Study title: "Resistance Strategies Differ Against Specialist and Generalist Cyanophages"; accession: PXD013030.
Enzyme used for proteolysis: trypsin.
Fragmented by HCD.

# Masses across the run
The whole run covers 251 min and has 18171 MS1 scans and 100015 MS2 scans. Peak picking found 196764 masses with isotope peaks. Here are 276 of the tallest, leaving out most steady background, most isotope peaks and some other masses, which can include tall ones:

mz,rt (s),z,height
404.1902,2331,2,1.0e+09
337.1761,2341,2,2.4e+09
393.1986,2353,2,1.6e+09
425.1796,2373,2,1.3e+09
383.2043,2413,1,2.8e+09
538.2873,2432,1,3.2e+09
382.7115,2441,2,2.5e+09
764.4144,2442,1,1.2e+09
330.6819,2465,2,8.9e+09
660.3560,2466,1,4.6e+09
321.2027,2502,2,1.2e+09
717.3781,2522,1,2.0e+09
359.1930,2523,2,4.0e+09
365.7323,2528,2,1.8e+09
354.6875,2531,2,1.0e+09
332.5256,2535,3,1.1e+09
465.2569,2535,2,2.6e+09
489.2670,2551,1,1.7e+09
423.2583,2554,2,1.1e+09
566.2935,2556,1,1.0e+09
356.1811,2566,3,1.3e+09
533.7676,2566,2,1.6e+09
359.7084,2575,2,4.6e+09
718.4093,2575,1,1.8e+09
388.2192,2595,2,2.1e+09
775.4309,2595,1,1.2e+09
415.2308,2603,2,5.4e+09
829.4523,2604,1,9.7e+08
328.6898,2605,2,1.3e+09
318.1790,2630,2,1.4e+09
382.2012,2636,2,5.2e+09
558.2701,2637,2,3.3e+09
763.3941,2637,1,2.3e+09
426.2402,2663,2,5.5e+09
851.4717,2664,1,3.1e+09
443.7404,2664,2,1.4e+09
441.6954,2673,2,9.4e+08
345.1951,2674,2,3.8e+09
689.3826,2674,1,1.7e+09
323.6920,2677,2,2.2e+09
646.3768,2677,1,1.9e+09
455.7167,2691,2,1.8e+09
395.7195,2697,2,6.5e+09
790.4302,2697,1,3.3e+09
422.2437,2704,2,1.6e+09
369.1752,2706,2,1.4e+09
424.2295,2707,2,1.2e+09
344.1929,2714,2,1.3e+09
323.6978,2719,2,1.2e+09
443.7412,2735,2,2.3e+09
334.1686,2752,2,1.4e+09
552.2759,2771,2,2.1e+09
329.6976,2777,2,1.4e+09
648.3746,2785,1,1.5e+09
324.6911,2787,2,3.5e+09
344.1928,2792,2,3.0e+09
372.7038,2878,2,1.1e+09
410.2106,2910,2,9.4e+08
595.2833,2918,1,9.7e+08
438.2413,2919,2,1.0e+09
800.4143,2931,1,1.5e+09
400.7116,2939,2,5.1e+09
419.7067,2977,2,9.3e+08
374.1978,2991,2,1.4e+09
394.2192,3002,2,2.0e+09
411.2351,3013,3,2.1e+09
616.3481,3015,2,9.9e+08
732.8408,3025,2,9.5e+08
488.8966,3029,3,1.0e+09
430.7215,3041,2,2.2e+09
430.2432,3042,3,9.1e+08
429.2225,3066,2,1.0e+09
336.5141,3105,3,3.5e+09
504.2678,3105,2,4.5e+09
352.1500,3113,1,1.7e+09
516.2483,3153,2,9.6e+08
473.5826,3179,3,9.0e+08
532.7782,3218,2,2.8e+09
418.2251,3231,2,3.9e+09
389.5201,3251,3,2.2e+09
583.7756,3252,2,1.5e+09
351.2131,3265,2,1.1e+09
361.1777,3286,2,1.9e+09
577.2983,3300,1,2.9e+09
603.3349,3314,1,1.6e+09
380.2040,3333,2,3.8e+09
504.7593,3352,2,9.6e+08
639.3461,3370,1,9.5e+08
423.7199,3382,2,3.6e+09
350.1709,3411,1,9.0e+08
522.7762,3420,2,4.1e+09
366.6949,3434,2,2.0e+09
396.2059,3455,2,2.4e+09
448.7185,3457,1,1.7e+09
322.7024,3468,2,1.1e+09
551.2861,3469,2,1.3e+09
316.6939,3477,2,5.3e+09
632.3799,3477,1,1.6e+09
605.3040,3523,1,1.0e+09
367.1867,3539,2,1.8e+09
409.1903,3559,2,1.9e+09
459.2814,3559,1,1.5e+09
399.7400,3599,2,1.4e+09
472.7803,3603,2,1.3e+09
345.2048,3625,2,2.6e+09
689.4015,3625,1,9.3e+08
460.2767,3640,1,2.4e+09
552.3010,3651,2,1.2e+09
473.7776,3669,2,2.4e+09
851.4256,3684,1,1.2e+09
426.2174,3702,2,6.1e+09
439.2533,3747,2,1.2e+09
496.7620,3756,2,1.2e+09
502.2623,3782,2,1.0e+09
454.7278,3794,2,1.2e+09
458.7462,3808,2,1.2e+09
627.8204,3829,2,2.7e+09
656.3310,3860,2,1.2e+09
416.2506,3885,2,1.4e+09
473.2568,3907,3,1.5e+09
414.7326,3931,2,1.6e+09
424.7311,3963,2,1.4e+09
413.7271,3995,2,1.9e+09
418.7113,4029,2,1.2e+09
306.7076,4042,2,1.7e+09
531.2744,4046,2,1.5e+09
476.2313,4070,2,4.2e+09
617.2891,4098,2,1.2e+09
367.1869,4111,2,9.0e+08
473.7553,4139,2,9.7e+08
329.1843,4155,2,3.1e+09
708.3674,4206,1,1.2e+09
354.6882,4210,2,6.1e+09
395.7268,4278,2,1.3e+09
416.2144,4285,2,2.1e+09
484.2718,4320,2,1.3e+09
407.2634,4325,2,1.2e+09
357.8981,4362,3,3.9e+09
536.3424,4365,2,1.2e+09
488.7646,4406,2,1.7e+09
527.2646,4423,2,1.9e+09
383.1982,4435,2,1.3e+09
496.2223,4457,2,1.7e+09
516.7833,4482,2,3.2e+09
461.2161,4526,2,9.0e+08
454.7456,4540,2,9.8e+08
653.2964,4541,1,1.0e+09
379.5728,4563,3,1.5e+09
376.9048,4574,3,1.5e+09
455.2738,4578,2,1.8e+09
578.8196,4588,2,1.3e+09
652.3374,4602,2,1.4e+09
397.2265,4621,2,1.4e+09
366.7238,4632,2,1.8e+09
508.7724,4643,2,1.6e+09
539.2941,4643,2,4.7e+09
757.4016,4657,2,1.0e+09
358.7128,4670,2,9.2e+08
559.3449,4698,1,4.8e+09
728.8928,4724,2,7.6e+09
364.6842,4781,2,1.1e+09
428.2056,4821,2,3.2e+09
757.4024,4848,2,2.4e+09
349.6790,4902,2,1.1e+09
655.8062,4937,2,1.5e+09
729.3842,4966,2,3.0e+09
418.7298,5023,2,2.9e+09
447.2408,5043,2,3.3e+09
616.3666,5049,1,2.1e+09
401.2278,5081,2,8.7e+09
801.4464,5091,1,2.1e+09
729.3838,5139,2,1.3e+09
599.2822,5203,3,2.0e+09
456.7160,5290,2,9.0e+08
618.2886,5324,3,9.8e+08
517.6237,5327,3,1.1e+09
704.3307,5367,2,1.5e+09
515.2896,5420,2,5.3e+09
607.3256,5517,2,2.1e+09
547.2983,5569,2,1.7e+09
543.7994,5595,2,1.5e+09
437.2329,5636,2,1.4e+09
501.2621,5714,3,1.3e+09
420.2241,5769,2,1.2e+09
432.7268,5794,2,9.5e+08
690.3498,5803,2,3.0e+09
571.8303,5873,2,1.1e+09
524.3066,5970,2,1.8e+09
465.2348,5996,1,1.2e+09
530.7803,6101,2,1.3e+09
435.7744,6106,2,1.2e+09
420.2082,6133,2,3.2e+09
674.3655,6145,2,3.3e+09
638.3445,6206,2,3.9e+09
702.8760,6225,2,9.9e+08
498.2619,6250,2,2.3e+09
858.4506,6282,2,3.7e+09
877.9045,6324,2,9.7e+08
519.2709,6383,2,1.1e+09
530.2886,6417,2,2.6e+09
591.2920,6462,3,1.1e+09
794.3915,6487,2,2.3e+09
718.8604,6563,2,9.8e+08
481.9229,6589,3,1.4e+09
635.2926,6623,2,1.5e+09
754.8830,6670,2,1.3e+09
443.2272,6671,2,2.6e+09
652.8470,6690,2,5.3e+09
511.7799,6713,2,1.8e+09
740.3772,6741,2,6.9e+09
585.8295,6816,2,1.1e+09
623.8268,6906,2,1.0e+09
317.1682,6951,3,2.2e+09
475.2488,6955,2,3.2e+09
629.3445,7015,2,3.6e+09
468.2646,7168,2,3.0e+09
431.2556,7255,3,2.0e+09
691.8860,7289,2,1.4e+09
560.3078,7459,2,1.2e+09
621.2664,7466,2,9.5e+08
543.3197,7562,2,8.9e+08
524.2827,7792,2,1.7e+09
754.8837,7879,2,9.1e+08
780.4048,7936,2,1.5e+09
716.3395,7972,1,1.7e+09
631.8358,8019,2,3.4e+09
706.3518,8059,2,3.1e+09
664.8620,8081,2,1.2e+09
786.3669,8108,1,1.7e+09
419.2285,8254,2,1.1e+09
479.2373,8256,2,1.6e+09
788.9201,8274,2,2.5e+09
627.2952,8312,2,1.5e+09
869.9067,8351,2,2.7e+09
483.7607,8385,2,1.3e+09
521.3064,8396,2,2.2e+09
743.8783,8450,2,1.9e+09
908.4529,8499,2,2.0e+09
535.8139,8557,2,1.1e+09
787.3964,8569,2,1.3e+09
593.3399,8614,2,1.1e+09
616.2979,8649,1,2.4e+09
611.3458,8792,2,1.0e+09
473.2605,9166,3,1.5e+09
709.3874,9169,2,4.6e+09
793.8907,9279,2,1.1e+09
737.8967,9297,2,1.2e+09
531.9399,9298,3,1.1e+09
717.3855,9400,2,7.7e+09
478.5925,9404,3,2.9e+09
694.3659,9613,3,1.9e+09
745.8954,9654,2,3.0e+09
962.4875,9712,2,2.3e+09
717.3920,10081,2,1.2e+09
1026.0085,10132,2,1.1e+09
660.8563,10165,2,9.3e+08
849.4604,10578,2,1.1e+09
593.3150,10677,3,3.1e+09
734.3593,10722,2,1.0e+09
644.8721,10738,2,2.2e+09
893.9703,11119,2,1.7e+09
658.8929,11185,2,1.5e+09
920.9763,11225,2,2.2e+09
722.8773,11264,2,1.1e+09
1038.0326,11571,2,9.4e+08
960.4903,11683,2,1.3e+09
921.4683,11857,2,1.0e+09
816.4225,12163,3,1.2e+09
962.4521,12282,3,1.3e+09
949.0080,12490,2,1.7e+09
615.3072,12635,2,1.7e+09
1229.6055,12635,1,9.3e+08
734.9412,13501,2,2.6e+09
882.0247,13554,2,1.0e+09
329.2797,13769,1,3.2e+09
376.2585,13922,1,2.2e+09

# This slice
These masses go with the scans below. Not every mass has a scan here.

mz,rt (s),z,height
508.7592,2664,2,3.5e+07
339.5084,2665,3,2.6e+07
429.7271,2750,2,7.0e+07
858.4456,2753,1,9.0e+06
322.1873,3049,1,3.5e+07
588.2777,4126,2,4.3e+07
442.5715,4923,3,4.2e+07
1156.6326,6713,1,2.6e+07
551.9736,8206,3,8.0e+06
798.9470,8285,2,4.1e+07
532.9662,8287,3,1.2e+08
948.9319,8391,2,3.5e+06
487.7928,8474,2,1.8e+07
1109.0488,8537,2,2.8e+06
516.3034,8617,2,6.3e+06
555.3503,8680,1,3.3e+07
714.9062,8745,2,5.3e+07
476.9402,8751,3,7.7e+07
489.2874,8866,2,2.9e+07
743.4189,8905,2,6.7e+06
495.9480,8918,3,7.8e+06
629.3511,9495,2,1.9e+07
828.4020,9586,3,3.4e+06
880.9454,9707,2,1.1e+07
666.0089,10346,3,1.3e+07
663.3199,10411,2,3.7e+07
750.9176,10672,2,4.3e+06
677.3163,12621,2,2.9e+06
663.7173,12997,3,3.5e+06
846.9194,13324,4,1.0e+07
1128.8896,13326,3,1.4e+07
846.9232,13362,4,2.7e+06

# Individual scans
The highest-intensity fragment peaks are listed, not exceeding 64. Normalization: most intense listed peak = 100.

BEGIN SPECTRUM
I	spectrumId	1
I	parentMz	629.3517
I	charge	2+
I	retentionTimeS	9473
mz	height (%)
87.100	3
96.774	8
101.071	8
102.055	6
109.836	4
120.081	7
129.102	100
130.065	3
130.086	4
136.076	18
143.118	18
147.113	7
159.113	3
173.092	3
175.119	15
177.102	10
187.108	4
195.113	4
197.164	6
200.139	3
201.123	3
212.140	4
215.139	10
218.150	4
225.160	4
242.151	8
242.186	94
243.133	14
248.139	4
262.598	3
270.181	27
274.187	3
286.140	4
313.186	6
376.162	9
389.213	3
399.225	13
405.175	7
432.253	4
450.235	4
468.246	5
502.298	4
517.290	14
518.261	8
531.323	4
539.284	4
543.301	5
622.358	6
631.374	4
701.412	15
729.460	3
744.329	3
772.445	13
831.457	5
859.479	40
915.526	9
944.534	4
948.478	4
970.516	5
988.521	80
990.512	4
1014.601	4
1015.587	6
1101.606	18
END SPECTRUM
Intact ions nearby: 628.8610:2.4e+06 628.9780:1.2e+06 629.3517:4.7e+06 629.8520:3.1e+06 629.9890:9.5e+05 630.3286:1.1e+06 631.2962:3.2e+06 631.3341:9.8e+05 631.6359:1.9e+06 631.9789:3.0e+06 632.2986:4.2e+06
Possible identities:
1. (+57.02)-VLESAALGWVR 0.85
Labelled peaks:
102.055: imm. E
129.102: a(1)
175.119: y(1)
215.139: internal LE-CO
242.151: internal ALG
242.186: a(2)
243.133: internal LE
270.181: b(2)
274.187: y(2)
313.186: internal AALG
399.225: b(3)
468.246: b(4)-H2O
517.290: y(4)
539.284: b(5)-H2O
701.412: y(6)
772.445: y(7)
859.479: y(8)
970.516: y(9)-H2O
988.521: y(9)
1101.606: y(10)

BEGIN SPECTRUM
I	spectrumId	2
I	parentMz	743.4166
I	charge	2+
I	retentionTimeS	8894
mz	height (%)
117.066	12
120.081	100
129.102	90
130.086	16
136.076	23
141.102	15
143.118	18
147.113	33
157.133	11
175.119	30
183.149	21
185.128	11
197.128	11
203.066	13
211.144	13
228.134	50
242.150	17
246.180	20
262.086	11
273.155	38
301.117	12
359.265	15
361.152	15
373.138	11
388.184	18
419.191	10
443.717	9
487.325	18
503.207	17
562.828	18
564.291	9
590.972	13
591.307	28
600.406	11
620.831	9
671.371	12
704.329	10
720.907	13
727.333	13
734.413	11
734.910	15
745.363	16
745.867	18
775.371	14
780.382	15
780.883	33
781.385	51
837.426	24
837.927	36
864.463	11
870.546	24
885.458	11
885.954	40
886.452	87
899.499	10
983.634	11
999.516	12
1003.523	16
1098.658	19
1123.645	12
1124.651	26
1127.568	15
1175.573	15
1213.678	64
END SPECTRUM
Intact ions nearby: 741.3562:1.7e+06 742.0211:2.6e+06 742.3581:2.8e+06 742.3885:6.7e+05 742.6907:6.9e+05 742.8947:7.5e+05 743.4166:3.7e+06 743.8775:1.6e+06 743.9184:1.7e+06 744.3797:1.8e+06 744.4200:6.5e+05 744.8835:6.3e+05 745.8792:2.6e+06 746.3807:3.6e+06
Possible identities:
1. SK(+57.02)DDLQAAIQLVK 0.40
2. (+57.02)-SKDDLQAAIQLVK 0.30
The fragments leave the site open.
Labelled peaks (best match):
129.102: y(1)-H2O
130.086: y(1)-NH3
147.113: y(1)
246.180: y(2)
273.155: b(2)
359.265: y(3)
388.184: b(3)
443.717: b(8)²⁺
487.325: y(4)
503.207: b(4)
564.291: b(10)²⁺
600.406: y(5)
620.831: b(11)²⁺
727.333: b(6)-NH3
734.413: p-H2O²⁺
734.910: p-NH3²⁺
870.546: y(8)
983.634: y(9)
999.516: b(9)
1098.658: y(10)
1127.568: b(10)
1213.678: y(11)

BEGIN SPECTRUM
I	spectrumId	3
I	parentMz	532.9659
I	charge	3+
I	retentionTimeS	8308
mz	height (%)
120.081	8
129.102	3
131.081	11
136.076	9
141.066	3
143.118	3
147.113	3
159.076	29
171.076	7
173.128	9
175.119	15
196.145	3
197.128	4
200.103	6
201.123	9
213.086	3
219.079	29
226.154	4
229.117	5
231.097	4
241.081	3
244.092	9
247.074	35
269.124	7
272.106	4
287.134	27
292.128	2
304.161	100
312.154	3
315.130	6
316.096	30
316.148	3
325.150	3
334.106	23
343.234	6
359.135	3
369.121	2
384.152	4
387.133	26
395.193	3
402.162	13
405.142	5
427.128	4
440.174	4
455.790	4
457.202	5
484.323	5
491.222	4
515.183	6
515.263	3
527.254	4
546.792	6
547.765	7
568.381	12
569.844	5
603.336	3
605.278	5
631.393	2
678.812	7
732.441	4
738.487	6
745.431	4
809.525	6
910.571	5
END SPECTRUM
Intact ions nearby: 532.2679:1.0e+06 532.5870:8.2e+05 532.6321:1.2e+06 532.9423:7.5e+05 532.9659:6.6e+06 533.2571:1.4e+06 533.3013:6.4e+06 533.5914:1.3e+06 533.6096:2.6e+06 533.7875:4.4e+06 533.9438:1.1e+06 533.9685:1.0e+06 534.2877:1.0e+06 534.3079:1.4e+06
Possible identities:
1. EESIDLTAGIPKPVK 0.90
Labelled peaks:
129.102: y(1)-H2O
147.113: y(1)
231.097: a(2)
241.081: b(2)-H2O
343.234: y(3)
455.790: y(9)²⁺
568.381: y(5)
569.844: y(11)²⁺
738.487: y(7)
809.525: y(8)
910.571: y(9)

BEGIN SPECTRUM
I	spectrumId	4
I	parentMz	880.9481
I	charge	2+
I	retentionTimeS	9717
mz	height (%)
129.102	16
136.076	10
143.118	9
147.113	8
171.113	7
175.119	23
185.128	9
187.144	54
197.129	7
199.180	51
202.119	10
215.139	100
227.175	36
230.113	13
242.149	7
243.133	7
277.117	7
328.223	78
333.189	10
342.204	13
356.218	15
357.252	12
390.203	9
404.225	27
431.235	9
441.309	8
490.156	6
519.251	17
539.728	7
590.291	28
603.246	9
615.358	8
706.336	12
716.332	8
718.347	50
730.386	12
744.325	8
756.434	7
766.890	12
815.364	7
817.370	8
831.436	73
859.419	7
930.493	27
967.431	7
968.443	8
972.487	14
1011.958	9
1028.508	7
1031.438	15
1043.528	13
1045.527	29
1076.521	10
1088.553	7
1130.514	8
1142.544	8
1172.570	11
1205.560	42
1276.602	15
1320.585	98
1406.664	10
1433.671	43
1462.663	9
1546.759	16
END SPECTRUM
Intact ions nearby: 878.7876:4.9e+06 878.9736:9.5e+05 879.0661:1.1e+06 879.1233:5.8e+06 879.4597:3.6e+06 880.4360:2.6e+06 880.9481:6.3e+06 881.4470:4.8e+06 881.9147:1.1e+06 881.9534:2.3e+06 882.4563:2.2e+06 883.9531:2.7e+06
Possible identities:
1. TLLIDC(+57.02)DVIQADAGTR 0.99
Labelled peaks:
175.119: y(1)
187.144: a(2)
197.129: b(2)-H2O
199.180: internal LL-CO
215.139: b(2)
227.175: internal LL
230.113: internal AGT
242.149: internal IQ
328.223: b(3)
333.189: y(3)
342.204: internal LID
404.225: y(4)
441.309: b(4)
519.251: y(5)
590.291: y(6)
718.347: y(7)
831.436: y(8)
930.493: y(9)
1028.508: y(10)-NH3
1045.527: y(10)
1205.560: y(11)
1320.585: y(12)
1433.671: y(13)
1546.759: y(14)

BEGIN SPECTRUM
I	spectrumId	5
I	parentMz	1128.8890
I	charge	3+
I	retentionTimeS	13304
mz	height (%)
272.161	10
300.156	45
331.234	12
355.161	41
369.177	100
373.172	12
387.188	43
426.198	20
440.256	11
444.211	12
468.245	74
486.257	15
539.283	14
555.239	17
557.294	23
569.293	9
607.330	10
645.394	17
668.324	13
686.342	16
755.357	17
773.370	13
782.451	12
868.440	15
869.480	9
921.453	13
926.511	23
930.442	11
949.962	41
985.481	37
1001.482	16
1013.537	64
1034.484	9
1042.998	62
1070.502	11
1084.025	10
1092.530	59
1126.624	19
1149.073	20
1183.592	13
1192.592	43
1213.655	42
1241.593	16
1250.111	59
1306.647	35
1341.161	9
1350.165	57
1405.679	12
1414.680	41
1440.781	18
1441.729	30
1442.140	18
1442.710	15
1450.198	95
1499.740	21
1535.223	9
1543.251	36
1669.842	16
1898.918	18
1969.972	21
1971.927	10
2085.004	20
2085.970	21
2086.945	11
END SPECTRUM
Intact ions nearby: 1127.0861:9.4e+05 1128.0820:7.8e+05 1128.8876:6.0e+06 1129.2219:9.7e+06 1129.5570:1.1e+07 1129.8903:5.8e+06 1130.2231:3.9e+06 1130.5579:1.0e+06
Possible identities:
1. DAISVAESLDSLVDAGGDNDNLSISGSHSNLIAK 0.99
Labelled peaks:
272.161: a(3)
300.156: b(3)
331.234: y(3)
369.177: b(4)-H2O
387.188: b(4)
468.245: b(5)-H2O
486.257: b(5)
539.283: b(6)-H2O
557.294: b(6)
607.330: y(12)²⁺
645.394: y(6)
668.324: b(7)-H2O
686.342: b(7)
755.357: b(8)-H2O
773.370: b(8)
782.451: y(7)
868.440: b(9)-H2O
869.480: y(8)
921.453: y(18)²⁺
926.511: y(9)
949.962: y(19)²⁺
985.481: y(20)²⁺
1001.482: b(10)
1013.537: y(10)
1034.484: y(21)-NH3²⁺
1042.998: y(21)²⁺
1070.502: b(11)-H2O
1084.025: y(22)-NH3²⁺
1092.530: y(22)²⁺
1126.624: y(11)
1149.073: y(23)²⁺
1183.592: b(12)-H2O
1192.592: y(24)²⁺
1213.655: y(12)
1241.593: y(25)-NH3²⁺
1250.111: y(25)²⁺
1306.647: y(26)²⁺
1341.161: y(27)-H2O²⁺
1350.165: y(27)²⁺
1405.679: y(28)-H2O²⁺
1414.680: y(28)²⁺
1440.781: y(14)
1450.198: y(29)²⁺
1499.740: y(30)²⁺
1543.251: y(31)²⁺
1669.842: y(16)
1898.918: y(19)
1969.972: y(20)
2085.004: y(21)

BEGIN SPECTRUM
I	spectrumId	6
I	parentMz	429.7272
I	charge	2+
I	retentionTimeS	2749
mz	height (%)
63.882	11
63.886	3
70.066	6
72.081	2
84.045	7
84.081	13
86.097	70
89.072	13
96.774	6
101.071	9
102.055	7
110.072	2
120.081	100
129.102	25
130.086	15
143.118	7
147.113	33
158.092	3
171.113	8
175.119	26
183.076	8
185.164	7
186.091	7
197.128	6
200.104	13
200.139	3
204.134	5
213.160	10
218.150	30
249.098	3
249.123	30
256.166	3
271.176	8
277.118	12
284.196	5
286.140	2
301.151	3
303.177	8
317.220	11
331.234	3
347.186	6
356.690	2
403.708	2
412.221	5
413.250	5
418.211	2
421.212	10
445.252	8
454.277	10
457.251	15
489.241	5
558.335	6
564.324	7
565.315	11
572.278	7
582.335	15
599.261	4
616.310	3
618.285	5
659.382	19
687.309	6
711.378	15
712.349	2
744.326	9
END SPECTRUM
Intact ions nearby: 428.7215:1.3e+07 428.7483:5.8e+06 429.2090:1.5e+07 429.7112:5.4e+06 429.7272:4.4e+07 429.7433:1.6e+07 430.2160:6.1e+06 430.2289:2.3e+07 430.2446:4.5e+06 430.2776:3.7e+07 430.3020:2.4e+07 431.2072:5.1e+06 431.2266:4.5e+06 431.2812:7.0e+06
Possible identities:
1. FEQHGIK 0.99
Labelled peaks:
84.045: imm. E-H2O
84.081: imm. K-NH3
86.097: imm. L/I
101.071: imm. Q
102.055: imm. E
110.072: imm. H
120.081: imm. F
129.102: y(1)-H2O
130.086: y(1)-NH3
143.118: internal GI-CO
147.113: y(1)
171.113: internal GI
249.123: a(2)
277.118: b(2)
317.220: y(3)
347.186: y(6)-H2O²⁺
421.212: p-NH3²⁺
454.277: y(4)
565.315: y(5)-NH3
582.335: y(5)
599.261: b(5)
711.378: y(6)

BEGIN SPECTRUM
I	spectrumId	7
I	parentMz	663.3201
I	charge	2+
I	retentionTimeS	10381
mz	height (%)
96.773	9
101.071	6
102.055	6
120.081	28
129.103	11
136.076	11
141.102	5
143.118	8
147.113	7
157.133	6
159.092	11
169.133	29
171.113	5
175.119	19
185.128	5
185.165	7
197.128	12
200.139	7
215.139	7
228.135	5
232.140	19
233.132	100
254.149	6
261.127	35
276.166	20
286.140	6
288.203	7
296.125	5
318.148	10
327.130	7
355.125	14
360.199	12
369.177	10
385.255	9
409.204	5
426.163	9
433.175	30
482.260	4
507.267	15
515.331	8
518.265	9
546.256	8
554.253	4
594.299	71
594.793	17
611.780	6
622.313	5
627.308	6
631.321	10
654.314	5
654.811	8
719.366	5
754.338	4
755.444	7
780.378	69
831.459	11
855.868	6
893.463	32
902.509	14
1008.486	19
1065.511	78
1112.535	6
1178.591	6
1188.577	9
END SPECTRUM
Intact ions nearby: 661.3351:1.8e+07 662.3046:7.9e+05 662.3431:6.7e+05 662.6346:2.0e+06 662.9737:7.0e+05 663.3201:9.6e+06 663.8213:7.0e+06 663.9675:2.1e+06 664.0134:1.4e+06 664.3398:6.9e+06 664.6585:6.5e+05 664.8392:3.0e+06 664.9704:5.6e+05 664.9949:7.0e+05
Possible identities:
1. M(+15.99)LGDLWSFQGR 0.99
Labelled peaks:
101.071: imm. Q
120.081: imm. F
143.118: internal LG-CO
159.092: imm. W
171.113: internal LG
175.119: y(1)
197.128: b(2)-CH4SO
232.140: y(2)
233.132: a(2)
254.149: b(3)-CH4SO
261.127: b(2)
286.140: internal LGD
318.148: b(3)
360.199: y(3)
369.177: b(4)-CH4SO
433.175: b(4)
482.260: b(5)-CH4SO
507.267: y(4)
518.265: a(5)
546.256: b(5)
594.299: y(5)
631.321: p-CH4SO²⁺
654.314: p-H2O²⁺
654.811: p-NH3²⁺
780.378: y(6)
893.463: y(7)
1008.486: y(8)
1065.511: y(9)
1178.591: y(10)

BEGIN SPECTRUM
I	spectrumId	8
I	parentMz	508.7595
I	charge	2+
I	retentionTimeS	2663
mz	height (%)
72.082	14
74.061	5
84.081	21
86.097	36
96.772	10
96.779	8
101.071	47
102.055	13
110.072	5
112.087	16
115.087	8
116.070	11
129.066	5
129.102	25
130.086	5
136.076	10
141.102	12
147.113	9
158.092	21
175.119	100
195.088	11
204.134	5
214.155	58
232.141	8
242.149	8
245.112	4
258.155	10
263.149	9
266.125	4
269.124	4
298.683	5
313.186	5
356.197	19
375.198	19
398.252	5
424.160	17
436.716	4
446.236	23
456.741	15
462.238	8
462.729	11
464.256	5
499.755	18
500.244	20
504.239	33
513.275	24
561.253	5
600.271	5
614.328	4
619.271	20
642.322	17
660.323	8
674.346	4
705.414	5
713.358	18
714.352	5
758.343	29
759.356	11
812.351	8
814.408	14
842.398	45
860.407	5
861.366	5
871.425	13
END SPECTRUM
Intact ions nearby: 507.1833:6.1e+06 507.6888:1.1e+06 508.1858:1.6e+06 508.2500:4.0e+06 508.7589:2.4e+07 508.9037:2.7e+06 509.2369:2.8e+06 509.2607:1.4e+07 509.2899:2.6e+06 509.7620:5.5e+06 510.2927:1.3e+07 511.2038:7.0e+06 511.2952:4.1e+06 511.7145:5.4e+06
Possible identities:
1. (+57.02)-ALRDEAER 0.85
Labelled peaks:
86.097: imm. L/I
101.071: a(1)
102.055: imm. E
112.087: imm. R-NH3
129.066: b(1)
158.092: y(1)-NH3
175.119: y(1)
214.155: a(2)
242.149: b(2)
375.198: y(3)
398.252: b(3)
499.755: p-H2O²⁺
500.244: p-NH3²⁺
504.239: y(4)
513.275: b(4)
614.328: a(5)
619.271: y(5)
642.322: b(5)
713.358: b(6)
758.343: y(6)-NH3
814.408: a(7)
842.398: b(7)
871.425: y(7)-NH3

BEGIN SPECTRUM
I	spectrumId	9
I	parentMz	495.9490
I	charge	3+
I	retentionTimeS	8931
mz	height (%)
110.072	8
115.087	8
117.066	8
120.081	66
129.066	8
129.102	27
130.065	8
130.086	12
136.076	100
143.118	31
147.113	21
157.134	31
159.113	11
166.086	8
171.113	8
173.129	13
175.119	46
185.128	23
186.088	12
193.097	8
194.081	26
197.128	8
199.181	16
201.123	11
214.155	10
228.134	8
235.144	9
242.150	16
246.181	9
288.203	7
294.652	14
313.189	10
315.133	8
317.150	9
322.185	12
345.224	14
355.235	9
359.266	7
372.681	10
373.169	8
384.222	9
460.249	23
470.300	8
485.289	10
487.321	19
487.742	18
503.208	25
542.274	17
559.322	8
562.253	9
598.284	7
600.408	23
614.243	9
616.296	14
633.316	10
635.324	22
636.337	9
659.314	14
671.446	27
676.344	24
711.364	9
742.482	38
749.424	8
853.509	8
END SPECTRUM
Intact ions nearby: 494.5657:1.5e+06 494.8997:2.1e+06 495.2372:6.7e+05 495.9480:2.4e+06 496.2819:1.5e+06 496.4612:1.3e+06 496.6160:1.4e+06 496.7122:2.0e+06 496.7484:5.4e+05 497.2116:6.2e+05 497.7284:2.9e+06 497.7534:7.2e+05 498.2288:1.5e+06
Possible identities:
1. (+57.02)-SKDDLQAAIQLVK 0.50
2. SK(+57.02)DDLQAAIQLVK 0.10
3. SKDD(+57.02)LQAAIQLVK 0.05
4. SKD(+57.02)DLQAAIQLVK 0.05
The fragments leave the site open.
Labelled peaks (best match):
117.066: a(1)
129.102: y(1)-H2O
130.086: y(1)-NH3
147.113: y(1)
246.181: y(2)
313.189: internal LQA
355.235: internal IQL
359.266: y(3)
372.681: b(6)²⁺
384.222: internal LQAA
470.300: y(4)-NH3
487.321: y(4)
503.208: b(4)
598.284: b(5)-H2O
600.408: y(5)
616.296: b(5)
671.446: y(6)
742.482: y(7)
853.509: y(8)-NH3

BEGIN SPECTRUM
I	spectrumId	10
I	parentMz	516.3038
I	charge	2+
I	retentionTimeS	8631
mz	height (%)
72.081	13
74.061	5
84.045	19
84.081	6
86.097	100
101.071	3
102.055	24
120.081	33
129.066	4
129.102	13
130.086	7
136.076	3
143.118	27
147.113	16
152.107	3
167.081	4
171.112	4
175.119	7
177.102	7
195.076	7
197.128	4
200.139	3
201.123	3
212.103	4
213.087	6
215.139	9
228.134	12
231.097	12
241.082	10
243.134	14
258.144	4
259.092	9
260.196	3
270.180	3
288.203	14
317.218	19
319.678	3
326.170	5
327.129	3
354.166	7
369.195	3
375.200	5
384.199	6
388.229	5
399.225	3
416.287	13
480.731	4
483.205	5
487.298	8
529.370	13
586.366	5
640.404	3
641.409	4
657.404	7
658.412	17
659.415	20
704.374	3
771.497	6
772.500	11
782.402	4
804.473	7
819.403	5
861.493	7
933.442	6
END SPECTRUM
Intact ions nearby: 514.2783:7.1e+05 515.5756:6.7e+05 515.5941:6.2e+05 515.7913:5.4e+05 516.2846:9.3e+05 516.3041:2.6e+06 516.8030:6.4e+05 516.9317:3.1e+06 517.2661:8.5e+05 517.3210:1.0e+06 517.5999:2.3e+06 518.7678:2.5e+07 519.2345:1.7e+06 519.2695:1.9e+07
Possible identities:
1. (+57.02)-LGFAVVGVGR 0.75
Labelled peaks:
72.081: imm. V
86.097: imm. L/I
120.081: imm. F
143.118: a(1)
171.112: b(1)
175.119: y(1)
200.139: a(2)
228.134: b(2)
270.180: internal AVV
375.200: b(3)
388.229: y(4)
487.298: y(5)
586.366: y(6)
657.404: y(7)
804.473: y(8)
861.493: y(9)

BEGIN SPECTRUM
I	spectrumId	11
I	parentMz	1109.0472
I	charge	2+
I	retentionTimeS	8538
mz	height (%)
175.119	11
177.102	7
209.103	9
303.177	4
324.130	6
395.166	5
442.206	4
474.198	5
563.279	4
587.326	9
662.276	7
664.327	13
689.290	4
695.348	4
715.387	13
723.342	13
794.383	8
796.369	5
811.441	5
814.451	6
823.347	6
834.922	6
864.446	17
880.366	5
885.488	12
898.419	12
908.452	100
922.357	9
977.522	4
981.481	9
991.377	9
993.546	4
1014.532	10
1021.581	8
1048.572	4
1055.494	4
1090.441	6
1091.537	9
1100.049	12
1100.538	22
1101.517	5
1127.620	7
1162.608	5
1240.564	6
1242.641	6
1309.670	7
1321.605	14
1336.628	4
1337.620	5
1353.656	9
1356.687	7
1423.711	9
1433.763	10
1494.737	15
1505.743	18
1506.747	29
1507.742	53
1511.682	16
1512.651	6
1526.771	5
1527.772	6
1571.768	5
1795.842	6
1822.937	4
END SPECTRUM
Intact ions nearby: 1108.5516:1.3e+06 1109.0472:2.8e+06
Possible identities:
1. HADATNIANFNAISITNNSTK 0.99
Labelled peaks:
209.103: b(2)
324.130: b(3)
395.166: b(4)
563.279: y(5)
664.327: y(6)
695.348: a(7)
723.342: b(7)
794.383: b(8)
864.446: y(8)
977.522: y(9)
1048.572: y(10)
1055.494: b(10)
1100.049: p-H2O²⁺
1100.538: p-NH3²⁺
1162.608: y(11)
1240.564: b(12)
1309.670: y(12)
1336.628: b(13)-NH3
1353.656: b(13)
1423.711: y(13)
1494.737: y(14)
1822.937: y(17)

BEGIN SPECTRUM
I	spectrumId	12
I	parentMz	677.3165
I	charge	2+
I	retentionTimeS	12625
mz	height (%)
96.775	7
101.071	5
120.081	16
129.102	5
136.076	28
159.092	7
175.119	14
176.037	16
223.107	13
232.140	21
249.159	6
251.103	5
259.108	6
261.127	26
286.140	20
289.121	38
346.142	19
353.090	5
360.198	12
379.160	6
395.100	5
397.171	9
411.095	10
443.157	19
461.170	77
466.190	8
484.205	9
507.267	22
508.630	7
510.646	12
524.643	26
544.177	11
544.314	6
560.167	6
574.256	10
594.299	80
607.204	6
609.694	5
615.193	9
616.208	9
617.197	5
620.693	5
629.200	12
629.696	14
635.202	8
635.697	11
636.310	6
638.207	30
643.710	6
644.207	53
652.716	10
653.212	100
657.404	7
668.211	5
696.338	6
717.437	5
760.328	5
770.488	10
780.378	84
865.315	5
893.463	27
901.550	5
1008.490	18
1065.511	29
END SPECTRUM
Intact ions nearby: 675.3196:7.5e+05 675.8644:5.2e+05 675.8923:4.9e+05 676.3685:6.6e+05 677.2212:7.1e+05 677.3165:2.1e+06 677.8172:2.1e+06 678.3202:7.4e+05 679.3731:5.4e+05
Against scan 7, the neutral mass is about 27.99 Da heavier. The peaks in common include that scan's y(2), y(3), y(4), y(5), y(6), y(7), y(8) and y(9). Moved by the same mass: scan 7's b(2) to 289.121, b(3) to 346.142, b(4) to 461.170, b(5) to 574.256.
Possible identities:
1. (+27.99)-M(+15.99)LGDLWSFQGR 0.90
Labelled peaks:
101.071: imm. Q
120.081: imm. F
159.092: imm. W
175.119: y(1)
176.037: b(1)
232.140: y(2)
261.127: a(2)
286.140: internal LGD
289.121: b(2)
346.142: b(3)
360.198: y(3)
397.171: b(4)-CH4SO
443.157: b(4)-H2O
461.170: b(4)
507.267: y(4)
574.256: b(5)
594.299: y(5)
696.338: b(6)-CH4SO
760.328: b(6)
780.378: y(6)
893.463: y(7)
1008.490: y(8)
1065.511: y(9)

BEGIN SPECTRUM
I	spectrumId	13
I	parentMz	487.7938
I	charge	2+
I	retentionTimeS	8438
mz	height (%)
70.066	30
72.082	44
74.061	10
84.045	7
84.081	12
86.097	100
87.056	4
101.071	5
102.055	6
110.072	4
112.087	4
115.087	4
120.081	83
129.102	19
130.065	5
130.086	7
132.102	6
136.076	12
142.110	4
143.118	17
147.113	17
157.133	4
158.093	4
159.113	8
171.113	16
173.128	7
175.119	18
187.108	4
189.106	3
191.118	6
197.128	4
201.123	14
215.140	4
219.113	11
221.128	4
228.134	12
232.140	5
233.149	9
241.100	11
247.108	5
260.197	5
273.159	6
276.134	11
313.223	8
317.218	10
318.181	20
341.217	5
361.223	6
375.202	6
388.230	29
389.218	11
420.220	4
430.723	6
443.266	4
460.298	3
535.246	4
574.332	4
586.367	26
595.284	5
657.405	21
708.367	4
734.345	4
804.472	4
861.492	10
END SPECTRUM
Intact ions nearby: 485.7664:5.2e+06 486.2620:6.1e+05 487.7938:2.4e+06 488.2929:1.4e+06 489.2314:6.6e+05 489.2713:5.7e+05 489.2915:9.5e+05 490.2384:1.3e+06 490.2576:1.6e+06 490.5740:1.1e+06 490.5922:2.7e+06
Possible identities:
1. LGFAVVGVGR 0.99
Labelled peaks:
72.082: imm. V
86.097: imm. L/I
112.087: imm. R-NH3
120.081: imm. F
143.118: a(2)
158.093: y(1)-NH3
171.113: b(2)
175.119: y(1)
191.118: internal FA-CO
219.113: internal FA
232.140: y(2)
276.134: internal GFA
318.181: b(3)
361.223: a(4)
375.202: internal GFAV
388.230: y(4)
389.218: b(4)
586.367: y(6)
657.405: y(7)
804.472: y(8)
861.492: y(9)

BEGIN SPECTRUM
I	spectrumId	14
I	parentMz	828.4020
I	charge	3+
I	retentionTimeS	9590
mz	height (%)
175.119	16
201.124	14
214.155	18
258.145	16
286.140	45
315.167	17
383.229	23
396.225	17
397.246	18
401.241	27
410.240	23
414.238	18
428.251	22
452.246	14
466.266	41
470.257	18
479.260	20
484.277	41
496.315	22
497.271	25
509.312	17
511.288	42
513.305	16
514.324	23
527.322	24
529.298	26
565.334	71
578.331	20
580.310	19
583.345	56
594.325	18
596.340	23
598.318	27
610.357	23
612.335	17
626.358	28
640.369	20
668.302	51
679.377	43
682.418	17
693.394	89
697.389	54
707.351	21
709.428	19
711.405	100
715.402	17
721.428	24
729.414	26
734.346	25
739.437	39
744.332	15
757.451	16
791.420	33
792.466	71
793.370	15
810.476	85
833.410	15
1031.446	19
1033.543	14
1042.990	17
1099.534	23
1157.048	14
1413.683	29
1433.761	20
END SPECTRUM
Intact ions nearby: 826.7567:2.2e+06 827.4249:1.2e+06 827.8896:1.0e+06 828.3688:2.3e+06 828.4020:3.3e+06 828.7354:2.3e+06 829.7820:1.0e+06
Possible identities:
1. (+57.02)-IDIEDSGIVTIASHDGAAADEAQK 0.35
Labelled peaks:
258.145: a(2)
286.140: b(2)
734.346: y(15)-NH3²⁺
1042.990: y(21)²⁺
1099.534: y(22)²⁺
1157.048: y(23)²⁺

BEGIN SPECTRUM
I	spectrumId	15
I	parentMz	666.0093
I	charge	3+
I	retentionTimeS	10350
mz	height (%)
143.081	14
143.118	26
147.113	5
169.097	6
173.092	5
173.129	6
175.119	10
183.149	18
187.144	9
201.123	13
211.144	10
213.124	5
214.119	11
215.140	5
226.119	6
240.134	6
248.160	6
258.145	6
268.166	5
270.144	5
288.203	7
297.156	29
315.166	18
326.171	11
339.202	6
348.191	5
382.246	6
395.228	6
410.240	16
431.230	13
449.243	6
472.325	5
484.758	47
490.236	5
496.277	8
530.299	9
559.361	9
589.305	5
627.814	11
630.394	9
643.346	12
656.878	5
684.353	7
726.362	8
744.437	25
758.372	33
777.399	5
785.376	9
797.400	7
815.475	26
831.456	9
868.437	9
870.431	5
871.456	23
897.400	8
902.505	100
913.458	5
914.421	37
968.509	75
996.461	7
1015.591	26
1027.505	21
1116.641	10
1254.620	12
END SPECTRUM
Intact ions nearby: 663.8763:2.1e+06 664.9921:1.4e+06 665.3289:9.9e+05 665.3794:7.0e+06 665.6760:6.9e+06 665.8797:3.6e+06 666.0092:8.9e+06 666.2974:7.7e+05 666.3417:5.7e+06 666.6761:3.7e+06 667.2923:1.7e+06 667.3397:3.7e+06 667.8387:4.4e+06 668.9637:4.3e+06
Possible identities:
1. LKAENNDELPLDFTFTK at M+1 0.90
Labelled peaks:
147.113: y(1)
213.124: b(4)-NH3²⁺
248.160: y(2)
270.144: b(5)-NH3²⁺
326.171: internal PLD
395.228: y(3)
484.758: y(8)²⁺
496.277: y(4)
643.346: y(5)
758.372: y(6)
785.376: b(7)
871.456: y(7)
897.400: b(8)-NH3
914.421: b(8)
968.509: y(8)
1027.505: b(9)

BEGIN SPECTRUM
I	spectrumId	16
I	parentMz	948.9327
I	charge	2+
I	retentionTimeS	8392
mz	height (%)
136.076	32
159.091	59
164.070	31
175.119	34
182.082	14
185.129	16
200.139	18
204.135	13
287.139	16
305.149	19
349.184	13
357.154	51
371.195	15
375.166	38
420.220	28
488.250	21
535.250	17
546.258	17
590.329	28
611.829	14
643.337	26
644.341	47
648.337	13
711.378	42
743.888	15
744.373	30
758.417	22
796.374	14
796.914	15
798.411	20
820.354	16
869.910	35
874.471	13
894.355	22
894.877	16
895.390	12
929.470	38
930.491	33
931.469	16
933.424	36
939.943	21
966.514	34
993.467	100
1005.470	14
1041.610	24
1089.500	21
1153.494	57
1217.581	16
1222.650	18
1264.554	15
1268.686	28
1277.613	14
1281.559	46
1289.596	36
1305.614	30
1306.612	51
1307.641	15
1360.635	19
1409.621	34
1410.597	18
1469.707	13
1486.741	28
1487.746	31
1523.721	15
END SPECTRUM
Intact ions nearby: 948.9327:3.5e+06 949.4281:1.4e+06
Possible identities:
1. TSWLQQC(+57.02)PTM(+15.99)LDASSR 0.99
Labelled peaks:
159.091: imm. W
175.119: y(1)
349.184: y(3)
357.154: b(3)-H2O
375.166: b(3)
420.220: y(4)
488.250: b(4)
535.250: y(5)
648.337: y(6)
744.373: b(6)
929.470: y(9)-CH4SO
939.943: p-H2O²⁺
993.467: y(9)
1089.500: y(10)-CH4SO
1153.494: y(10)
1281.559: y(11)
1409.621: y(12)

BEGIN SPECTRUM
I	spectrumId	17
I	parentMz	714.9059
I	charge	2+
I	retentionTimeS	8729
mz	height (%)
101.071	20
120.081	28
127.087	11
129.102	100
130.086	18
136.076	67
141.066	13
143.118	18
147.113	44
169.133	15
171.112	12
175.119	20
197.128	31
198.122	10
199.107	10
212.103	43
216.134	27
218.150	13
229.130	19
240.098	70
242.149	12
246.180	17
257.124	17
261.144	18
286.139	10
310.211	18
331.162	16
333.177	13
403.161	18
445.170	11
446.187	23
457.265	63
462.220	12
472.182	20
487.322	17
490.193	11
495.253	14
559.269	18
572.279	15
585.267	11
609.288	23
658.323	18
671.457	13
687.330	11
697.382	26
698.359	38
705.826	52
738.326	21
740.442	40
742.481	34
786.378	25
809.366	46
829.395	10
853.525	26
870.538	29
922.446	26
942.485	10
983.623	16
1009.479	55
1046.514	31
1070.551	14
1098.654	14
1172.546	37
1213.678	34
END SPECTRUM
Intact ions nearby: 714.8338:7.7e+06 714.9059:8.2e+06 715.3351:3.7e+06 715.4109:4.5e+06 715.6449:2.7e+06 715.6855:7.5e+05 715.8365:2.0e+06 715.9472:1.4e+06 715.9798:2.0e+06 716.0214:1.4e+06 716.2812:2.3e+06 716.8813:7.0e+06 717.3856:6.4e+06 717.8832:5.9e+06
Possible identities:
1. SKDDLQAAIQLVK 0.99
Labelled peaks:
101.071: imm. Q
129.102: y(1)-H2O
130.086: y(1)-NH3
147.113: y(1)
198.122: b(2)-H2O
199.107: b(2)-NH3
216.134: b(2)
246.180: y(2)
331.162: b(3)
446.187: b(4)
487.322: y(4)
559.269: b(5)
687.330: b(6)
742.481: y(7)
870.538: y(8)
942.485: b(9)
983.623: y(9)
1070.551: b(10)
1098.654: y(10)
1213.678: y(11)

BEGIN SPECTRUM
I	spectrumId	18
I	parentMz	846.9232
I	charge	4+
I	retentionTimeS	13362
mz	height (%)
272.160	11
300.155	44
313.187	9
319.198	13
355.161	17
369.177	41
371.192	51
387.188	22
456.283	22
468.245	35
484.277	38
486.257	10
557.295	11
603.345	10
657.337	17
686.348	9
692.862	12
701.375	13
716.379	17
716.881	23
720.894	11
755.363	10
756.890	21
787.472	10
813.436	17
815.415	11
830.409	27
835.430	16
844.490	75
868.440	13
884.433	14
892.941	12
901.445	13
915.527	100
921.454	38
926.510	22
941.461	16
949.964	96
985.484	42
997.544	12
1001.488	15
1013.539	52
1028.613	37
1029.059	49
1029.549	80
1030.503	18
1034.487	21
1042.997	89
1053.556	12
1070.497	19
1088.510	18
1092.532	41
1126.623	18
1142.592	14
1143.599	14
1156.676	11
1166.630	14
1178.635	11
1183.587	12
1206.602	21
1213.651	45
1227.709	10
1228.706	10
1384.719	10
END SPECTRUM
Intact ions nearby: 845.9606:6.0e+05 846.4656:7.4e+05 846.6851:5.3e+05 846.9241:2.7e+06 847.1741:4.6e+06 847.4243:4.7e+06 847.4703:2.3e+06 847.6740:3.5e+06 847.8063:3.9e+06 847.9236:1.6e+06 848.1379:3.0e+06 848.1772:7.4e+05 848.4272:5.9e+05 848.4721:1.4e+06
Same neutral mass as scan 5, at another charge. Shared peaks include scan 5's y(10), y(11), y(12), y(18)²⁺, y(19)²⁺, y(20)²⁺, y(21)²⁺ and y(22)²⁺.
Possible identities:
1. DAISVAESLDSLVDAGGDNDNLSISGSHSNLIAK 0.90
Labelled peaks:
272.160: a(3)
300.155: b(3)
369.177: b(4)-H2O
387.188: b(4)
468.245: b(5)-H2O
486.257: b(5)
557.295: b(6)
720.894: y(14)²⁺
755.363: b(8)-H2O
835.430: y(16)²⁺
868.440: b(9)-H2O
884.433: y(17)-NH3²⁺
892.941: y(17)²⁺
921.454: y(18)²⁺
926.510: y(9)
949.964: y(19)²⁺
985.484: y(20)²⁺
1001.488: b(10)
1013.539: y(10)
1034.487: y(21)-NH3²⁺
1042.997: y(21)²⁺
1070.497: b(11)-H2O
1088.510: b(11)
1092.532: y(22)²⁺
1126.623: y(11)
1183.587: b(12)-H2O
1213.651: y(12)

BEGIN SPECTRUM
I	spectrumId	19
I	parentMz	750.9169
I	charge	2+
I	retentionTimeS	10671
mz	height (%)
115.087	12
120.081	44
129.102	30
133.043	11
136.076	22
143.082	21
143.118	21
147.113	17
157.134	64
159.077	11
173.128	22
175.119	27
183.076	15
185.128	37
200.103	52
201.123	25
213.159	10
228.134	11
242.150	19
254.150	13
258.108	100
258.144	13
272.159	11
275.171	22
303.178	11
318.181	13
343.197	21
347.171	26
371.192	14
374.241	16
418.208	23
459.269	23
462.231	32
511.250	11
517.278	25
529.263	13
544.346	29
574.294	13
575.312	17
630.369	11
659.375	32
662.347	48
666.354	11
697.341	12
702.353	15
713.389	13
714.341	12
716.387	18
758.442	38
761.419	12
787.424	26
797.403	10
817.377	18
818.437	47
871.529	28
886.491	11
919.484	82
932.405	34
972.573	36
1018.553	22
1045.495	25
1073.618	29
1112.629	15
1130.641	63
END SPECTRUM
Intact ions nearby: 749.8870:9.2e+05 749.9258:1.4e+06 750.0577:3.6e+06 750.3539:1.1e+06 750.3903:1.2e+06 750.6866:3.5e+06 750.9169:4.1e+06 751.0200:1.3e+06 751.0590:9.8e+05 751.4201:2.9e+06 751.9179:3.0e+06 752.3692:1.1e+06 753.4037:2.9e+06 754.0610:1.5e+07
Possible identities:
1. AADLGTTLVN(+0.98)GLVQK 0.99
Labelled peaks:
115.087: a(2)
129.102: y(1)-H2O
143.082: b(2)
147.113: y(1)
254.150: internal LGT-H2O
258.108: b(3)
258.144: y(2)-NH3
272.159: internal LGT
275.171: y(2)
343.197: a(4)
371.192: b(4)
374.241: y(3)
511.250: b(6)-H2O
529.263: b(6)
544.346: y(5)
659.375: y(6)
758.442: y(7)
871.529: y(8)
972.573: y(9)
1073.618: y(10)
1112.629: y(11)-H2O
1130.641: y(11)

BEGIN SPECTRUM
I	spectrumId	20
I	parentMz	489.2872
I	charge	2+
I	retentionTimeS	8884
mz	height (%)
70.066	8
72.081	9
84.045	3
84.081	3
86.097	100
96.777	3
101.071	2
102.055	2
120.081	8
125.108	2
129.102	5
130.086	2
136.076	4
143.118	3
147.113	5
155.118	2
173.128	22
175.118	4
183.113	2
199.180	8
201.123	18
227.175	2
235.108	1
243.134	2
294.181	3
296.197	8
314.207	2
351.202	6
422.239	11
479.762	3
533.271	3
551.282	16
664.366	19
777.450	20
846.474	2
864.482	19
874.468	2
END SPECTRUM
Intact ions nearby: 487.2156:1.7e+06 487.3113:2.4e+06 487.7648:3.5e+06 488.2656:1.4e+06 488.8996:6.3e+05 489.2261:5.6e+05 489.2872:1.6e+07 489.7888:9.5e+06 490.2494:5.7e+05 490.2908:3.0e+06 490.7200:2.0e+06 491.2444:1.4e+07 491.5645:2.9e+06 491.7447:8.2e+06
Possible identities:
1. LSLIEAGFK 0.99
Labelled peaks:
84.045: imm. E-H2O
84.081: imm. K-NH3
86.097: imm. L/I
102.055: imm. E
120.081: imm. F
129.102: y(1)-H2O
130.086: y(1)-NH3
147.113: y(1)
173.128: a(2)
183.113: b(2)-H2O
199.180: internal LI-CO
201.123: b(2)
227.175: internal LI
243.134: internal IE
294.181: y(2)
296.197: b(3)-H2O
314.207: b(3)
351.202: y(3)
422.239: y(4)
533.271: y(5)-H2O
551.282: y(5)
664.366: y(6)
777.450: y(7)
846.474: y(8)-H2O
864.482: y(8)

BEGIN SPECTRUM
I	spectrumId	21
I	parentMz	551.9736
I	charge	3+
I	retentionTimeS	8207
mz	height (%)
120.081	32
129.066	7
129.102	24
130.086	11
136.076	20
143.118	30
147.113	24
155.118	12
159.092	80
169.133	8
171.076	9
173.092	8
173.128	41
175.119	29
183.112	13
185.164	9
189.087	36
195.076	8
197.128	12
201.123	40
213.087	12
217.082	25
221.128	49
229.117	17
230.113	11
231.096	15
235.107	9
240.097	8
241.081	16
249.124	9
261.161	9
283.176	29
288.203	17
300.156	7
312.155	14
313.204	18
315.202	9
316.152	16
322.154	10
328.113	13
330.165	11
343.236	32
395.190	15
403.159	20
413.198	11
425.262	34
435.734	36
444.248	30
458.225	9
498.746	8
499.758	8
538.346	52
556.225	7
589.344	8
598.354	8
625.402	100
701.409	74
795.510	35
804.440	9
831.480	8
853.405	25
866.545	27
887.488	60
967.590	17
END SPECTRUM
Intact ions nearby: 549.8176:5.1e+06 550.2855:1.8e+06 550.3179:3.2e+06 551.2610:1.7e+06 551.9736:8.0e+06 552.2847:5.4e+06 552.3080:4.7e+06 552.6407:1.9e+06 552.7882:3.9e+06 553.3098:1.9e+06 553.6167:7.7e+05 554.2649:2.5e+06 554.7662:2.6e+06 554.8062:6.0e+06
Compared with scan 3, the neutral mass is about 57.02 Da heavier. The peaks in common include that scan's y(1) and y(3). Shifted by that mass, divided by the ion's charge: that scan's y(5) to 625.402, y(7) to 795.510, y(8) to 866.545, y(9) to 967.590, y(11)²⁺ to 598.354.
Possible identities:
1. EESIDLTAGIPK(+57.02)PVK 0.75
Labelled peaks:
129.102: y(1)-H2O
130.086: y(1)-NH3
147.113: y(1)
230.113: internal TAG
231.096: a(2)
241.081: b(2)-H2O
312.155: internal ESI-H2O
313.204: y(5)²⁺
316.152: internal SID
328.113: b(3)-H2O
330.165: internal ESI
343.236: y(3)
425.262: y(8)-NH3²⁺
556.225: b(5)-H2O
589.344: y(11)-H2O²⁺
598.354: y(11)²⁺
625.402: y(5)
795.510: y(7)
866.545: y(8)
967.590: y(9)

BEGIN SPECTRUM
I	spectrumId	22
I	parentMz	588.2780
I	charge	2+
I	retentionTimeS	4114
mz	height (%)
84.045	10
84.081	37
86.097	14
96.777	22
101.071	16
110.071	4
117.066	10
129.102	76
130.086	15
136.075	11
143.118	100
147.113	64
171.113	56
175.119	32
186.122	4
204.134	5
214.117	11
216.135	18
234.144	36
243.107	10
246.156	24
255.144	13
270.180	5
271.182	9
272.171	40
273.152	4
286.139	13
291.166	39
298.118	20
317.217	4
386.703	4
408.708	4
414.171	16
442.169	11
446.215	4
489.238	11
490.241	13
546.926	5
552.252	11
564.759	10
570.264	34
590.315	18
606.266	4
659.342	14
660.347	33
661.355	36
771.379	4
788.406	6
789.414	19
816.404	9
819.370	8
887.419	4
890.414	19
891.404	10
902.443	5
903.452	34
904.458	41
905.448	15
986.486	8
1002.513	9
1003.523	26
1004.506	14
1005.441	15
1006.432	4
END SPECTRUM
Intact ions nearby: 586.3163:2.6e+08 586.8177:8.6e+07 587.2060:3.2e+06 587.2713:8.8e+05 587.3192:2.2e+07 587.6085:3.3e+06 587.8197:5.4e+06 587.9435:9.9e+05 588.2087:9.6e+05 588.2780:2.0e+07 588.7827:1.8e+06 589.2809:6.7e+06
Possible identities:
1. (+57.02)-LDAC(+57.02)QDQIR 0.85
Labelled peaks:
84.045: imm. Q-NH3
86.097: imm. L/I
101.071: imm. Q
143.118: a(1)
171.113: b(1)
175.119: y(1)
286.139: b(2)
659.342: y(5)
819.370: y(6)
890.414: y(7)
1005.441: y(8)

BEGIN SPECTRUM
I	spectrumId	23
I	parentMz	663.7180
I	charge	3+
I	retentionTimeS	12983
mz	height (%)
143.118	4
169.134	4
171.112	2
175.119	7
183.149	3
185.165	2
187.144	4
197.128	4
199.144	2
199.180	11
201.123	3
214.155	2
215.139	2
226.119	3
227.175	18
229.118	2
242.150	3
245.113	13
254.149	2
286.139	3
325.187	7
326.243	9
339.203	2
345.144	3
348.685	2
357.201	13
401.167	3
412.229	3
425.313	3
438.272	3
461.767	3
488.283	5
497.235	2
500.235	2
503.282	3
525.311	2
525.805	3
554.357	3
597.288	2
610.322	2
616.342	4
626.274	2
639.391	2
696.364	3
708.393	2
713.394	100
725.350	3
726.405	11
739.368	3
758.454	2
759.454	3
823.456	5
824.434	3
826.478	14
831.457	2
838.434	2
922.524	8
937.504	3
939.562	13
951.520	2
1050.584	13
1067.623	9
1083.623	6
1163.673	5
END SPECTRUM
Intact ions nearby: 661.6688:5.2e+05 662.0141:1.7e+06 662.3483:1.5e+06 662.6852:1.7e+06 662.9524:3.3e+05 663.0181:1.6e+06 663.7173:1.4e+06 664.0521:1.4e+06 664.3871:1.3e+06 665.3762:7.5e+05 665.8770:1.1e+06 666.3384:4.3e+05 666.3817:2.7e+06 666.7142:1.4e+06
Possible identities:
1. LLVVEGDPVQLLPQLAER 0.99
Labelled peaks:
169.134: internal PV-CO
175.119: y(1)
197.128: internal PV
199.144: internal VV
199.180: a(2)
201.123: internal VE-CO
214.155: internal QL-CO
226.119: internal PQ
227.175: b(2)
229.118: internal VE
242.150: internal QL
286.139: internal VEG
325.187: internal PVQ
326.243: b(3)
339.203: internal LPQ
348.685: y(6)-NH3²⁺
357.201: y(6)²⁺
401.167: internal VEGD
425.313: b(4)
438.272: internal PVQL
461.767: y(8)-NH3²⁺
488.283: y(4)
525.311: y(9)-H2O²⁺
525.805: y(9)-NH3²⁺
554.357: b(5)
616.342: y(5)
696.364: y(6)-NH3
708.393: b(7)-H2O
713.394: y(6)
726.405: b(7)
823.456: b(8)
826.478: y(7)
922.524: b(9)
939.562: y(8)
1050.584: b(10)
1067.623: y(9)
1163.673: b(11)

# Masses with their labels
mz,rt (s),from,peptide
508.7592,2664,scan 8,(+57.02)-ALRDEAER
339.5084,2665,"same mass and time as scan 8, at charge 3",(+57.02)-ALRDEAER
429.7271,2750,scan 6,FEQHGIK
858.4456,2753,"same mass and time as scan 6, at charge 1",FEQHGIK
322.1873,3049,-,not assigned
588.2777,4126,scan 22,(+57.02)-LDAC(+57.02)QDQIR
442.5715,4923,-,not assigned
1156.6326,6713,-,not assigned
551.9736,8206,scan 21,EESIDLTAGIPK(+57.02)PVK (uncertain)
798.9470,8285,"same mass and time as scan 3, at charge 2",EESIDLTAGIPKPVK
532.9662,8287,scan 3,EESIDLTAGIPKPVK
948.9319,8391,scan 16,TSWLQQC(+57.02)PTM(+15.99)LDASSR
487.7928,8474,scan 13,LGFAVVGVGR
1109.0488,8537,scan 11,HADATNIANFNAISITNNSTK
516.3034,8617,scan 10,(+57.02)-LGFAVVGVGR (uncertain)
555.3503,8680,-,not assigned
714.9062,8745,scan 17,SKDDLQAAIQLVK
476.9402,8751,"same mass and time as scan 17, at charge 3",SKDDLQAAIQLVK
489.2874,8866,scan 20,LSLIEAGFK
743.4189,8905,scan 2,SK(+57.02)DDLQAAIQLVK (only a guess)
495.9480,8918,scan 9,(+57.02)-SKDDLQAAIQLVK (uncertain)
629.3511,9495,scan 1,(+57.02)-VLESAALGWVR
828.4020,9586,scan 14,(+57.02)-IDIEDSGIVTIASHDGAAADEAQK (only a guess)
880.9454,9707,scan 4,TLLIDC(+57.02)DVIQADAGTR
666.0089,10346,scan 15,LKAENNDELPLDFTFTK at M+1
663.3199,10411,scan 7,M(+15.99)LGDLWSFQGR
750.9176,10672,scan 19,AADLGTTLVN(+0.98)GLVQK
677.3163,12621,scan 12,(+27.99)-M(+15.99)LGDLWSFQGR
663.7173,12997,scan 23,LLVVEGDPVQLLPQLAER
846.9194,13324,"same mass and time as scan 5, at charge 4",DAISVAESLDSLVDAGGDNDNLSISGSHSNLIAK
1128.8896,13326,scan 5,DAISVAESLDSLVDAGGDNDNLSISGSHSNLIAK
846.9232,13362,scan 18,DAISVAESLDSLVDAGGDNDNLSISGSHSNLIAK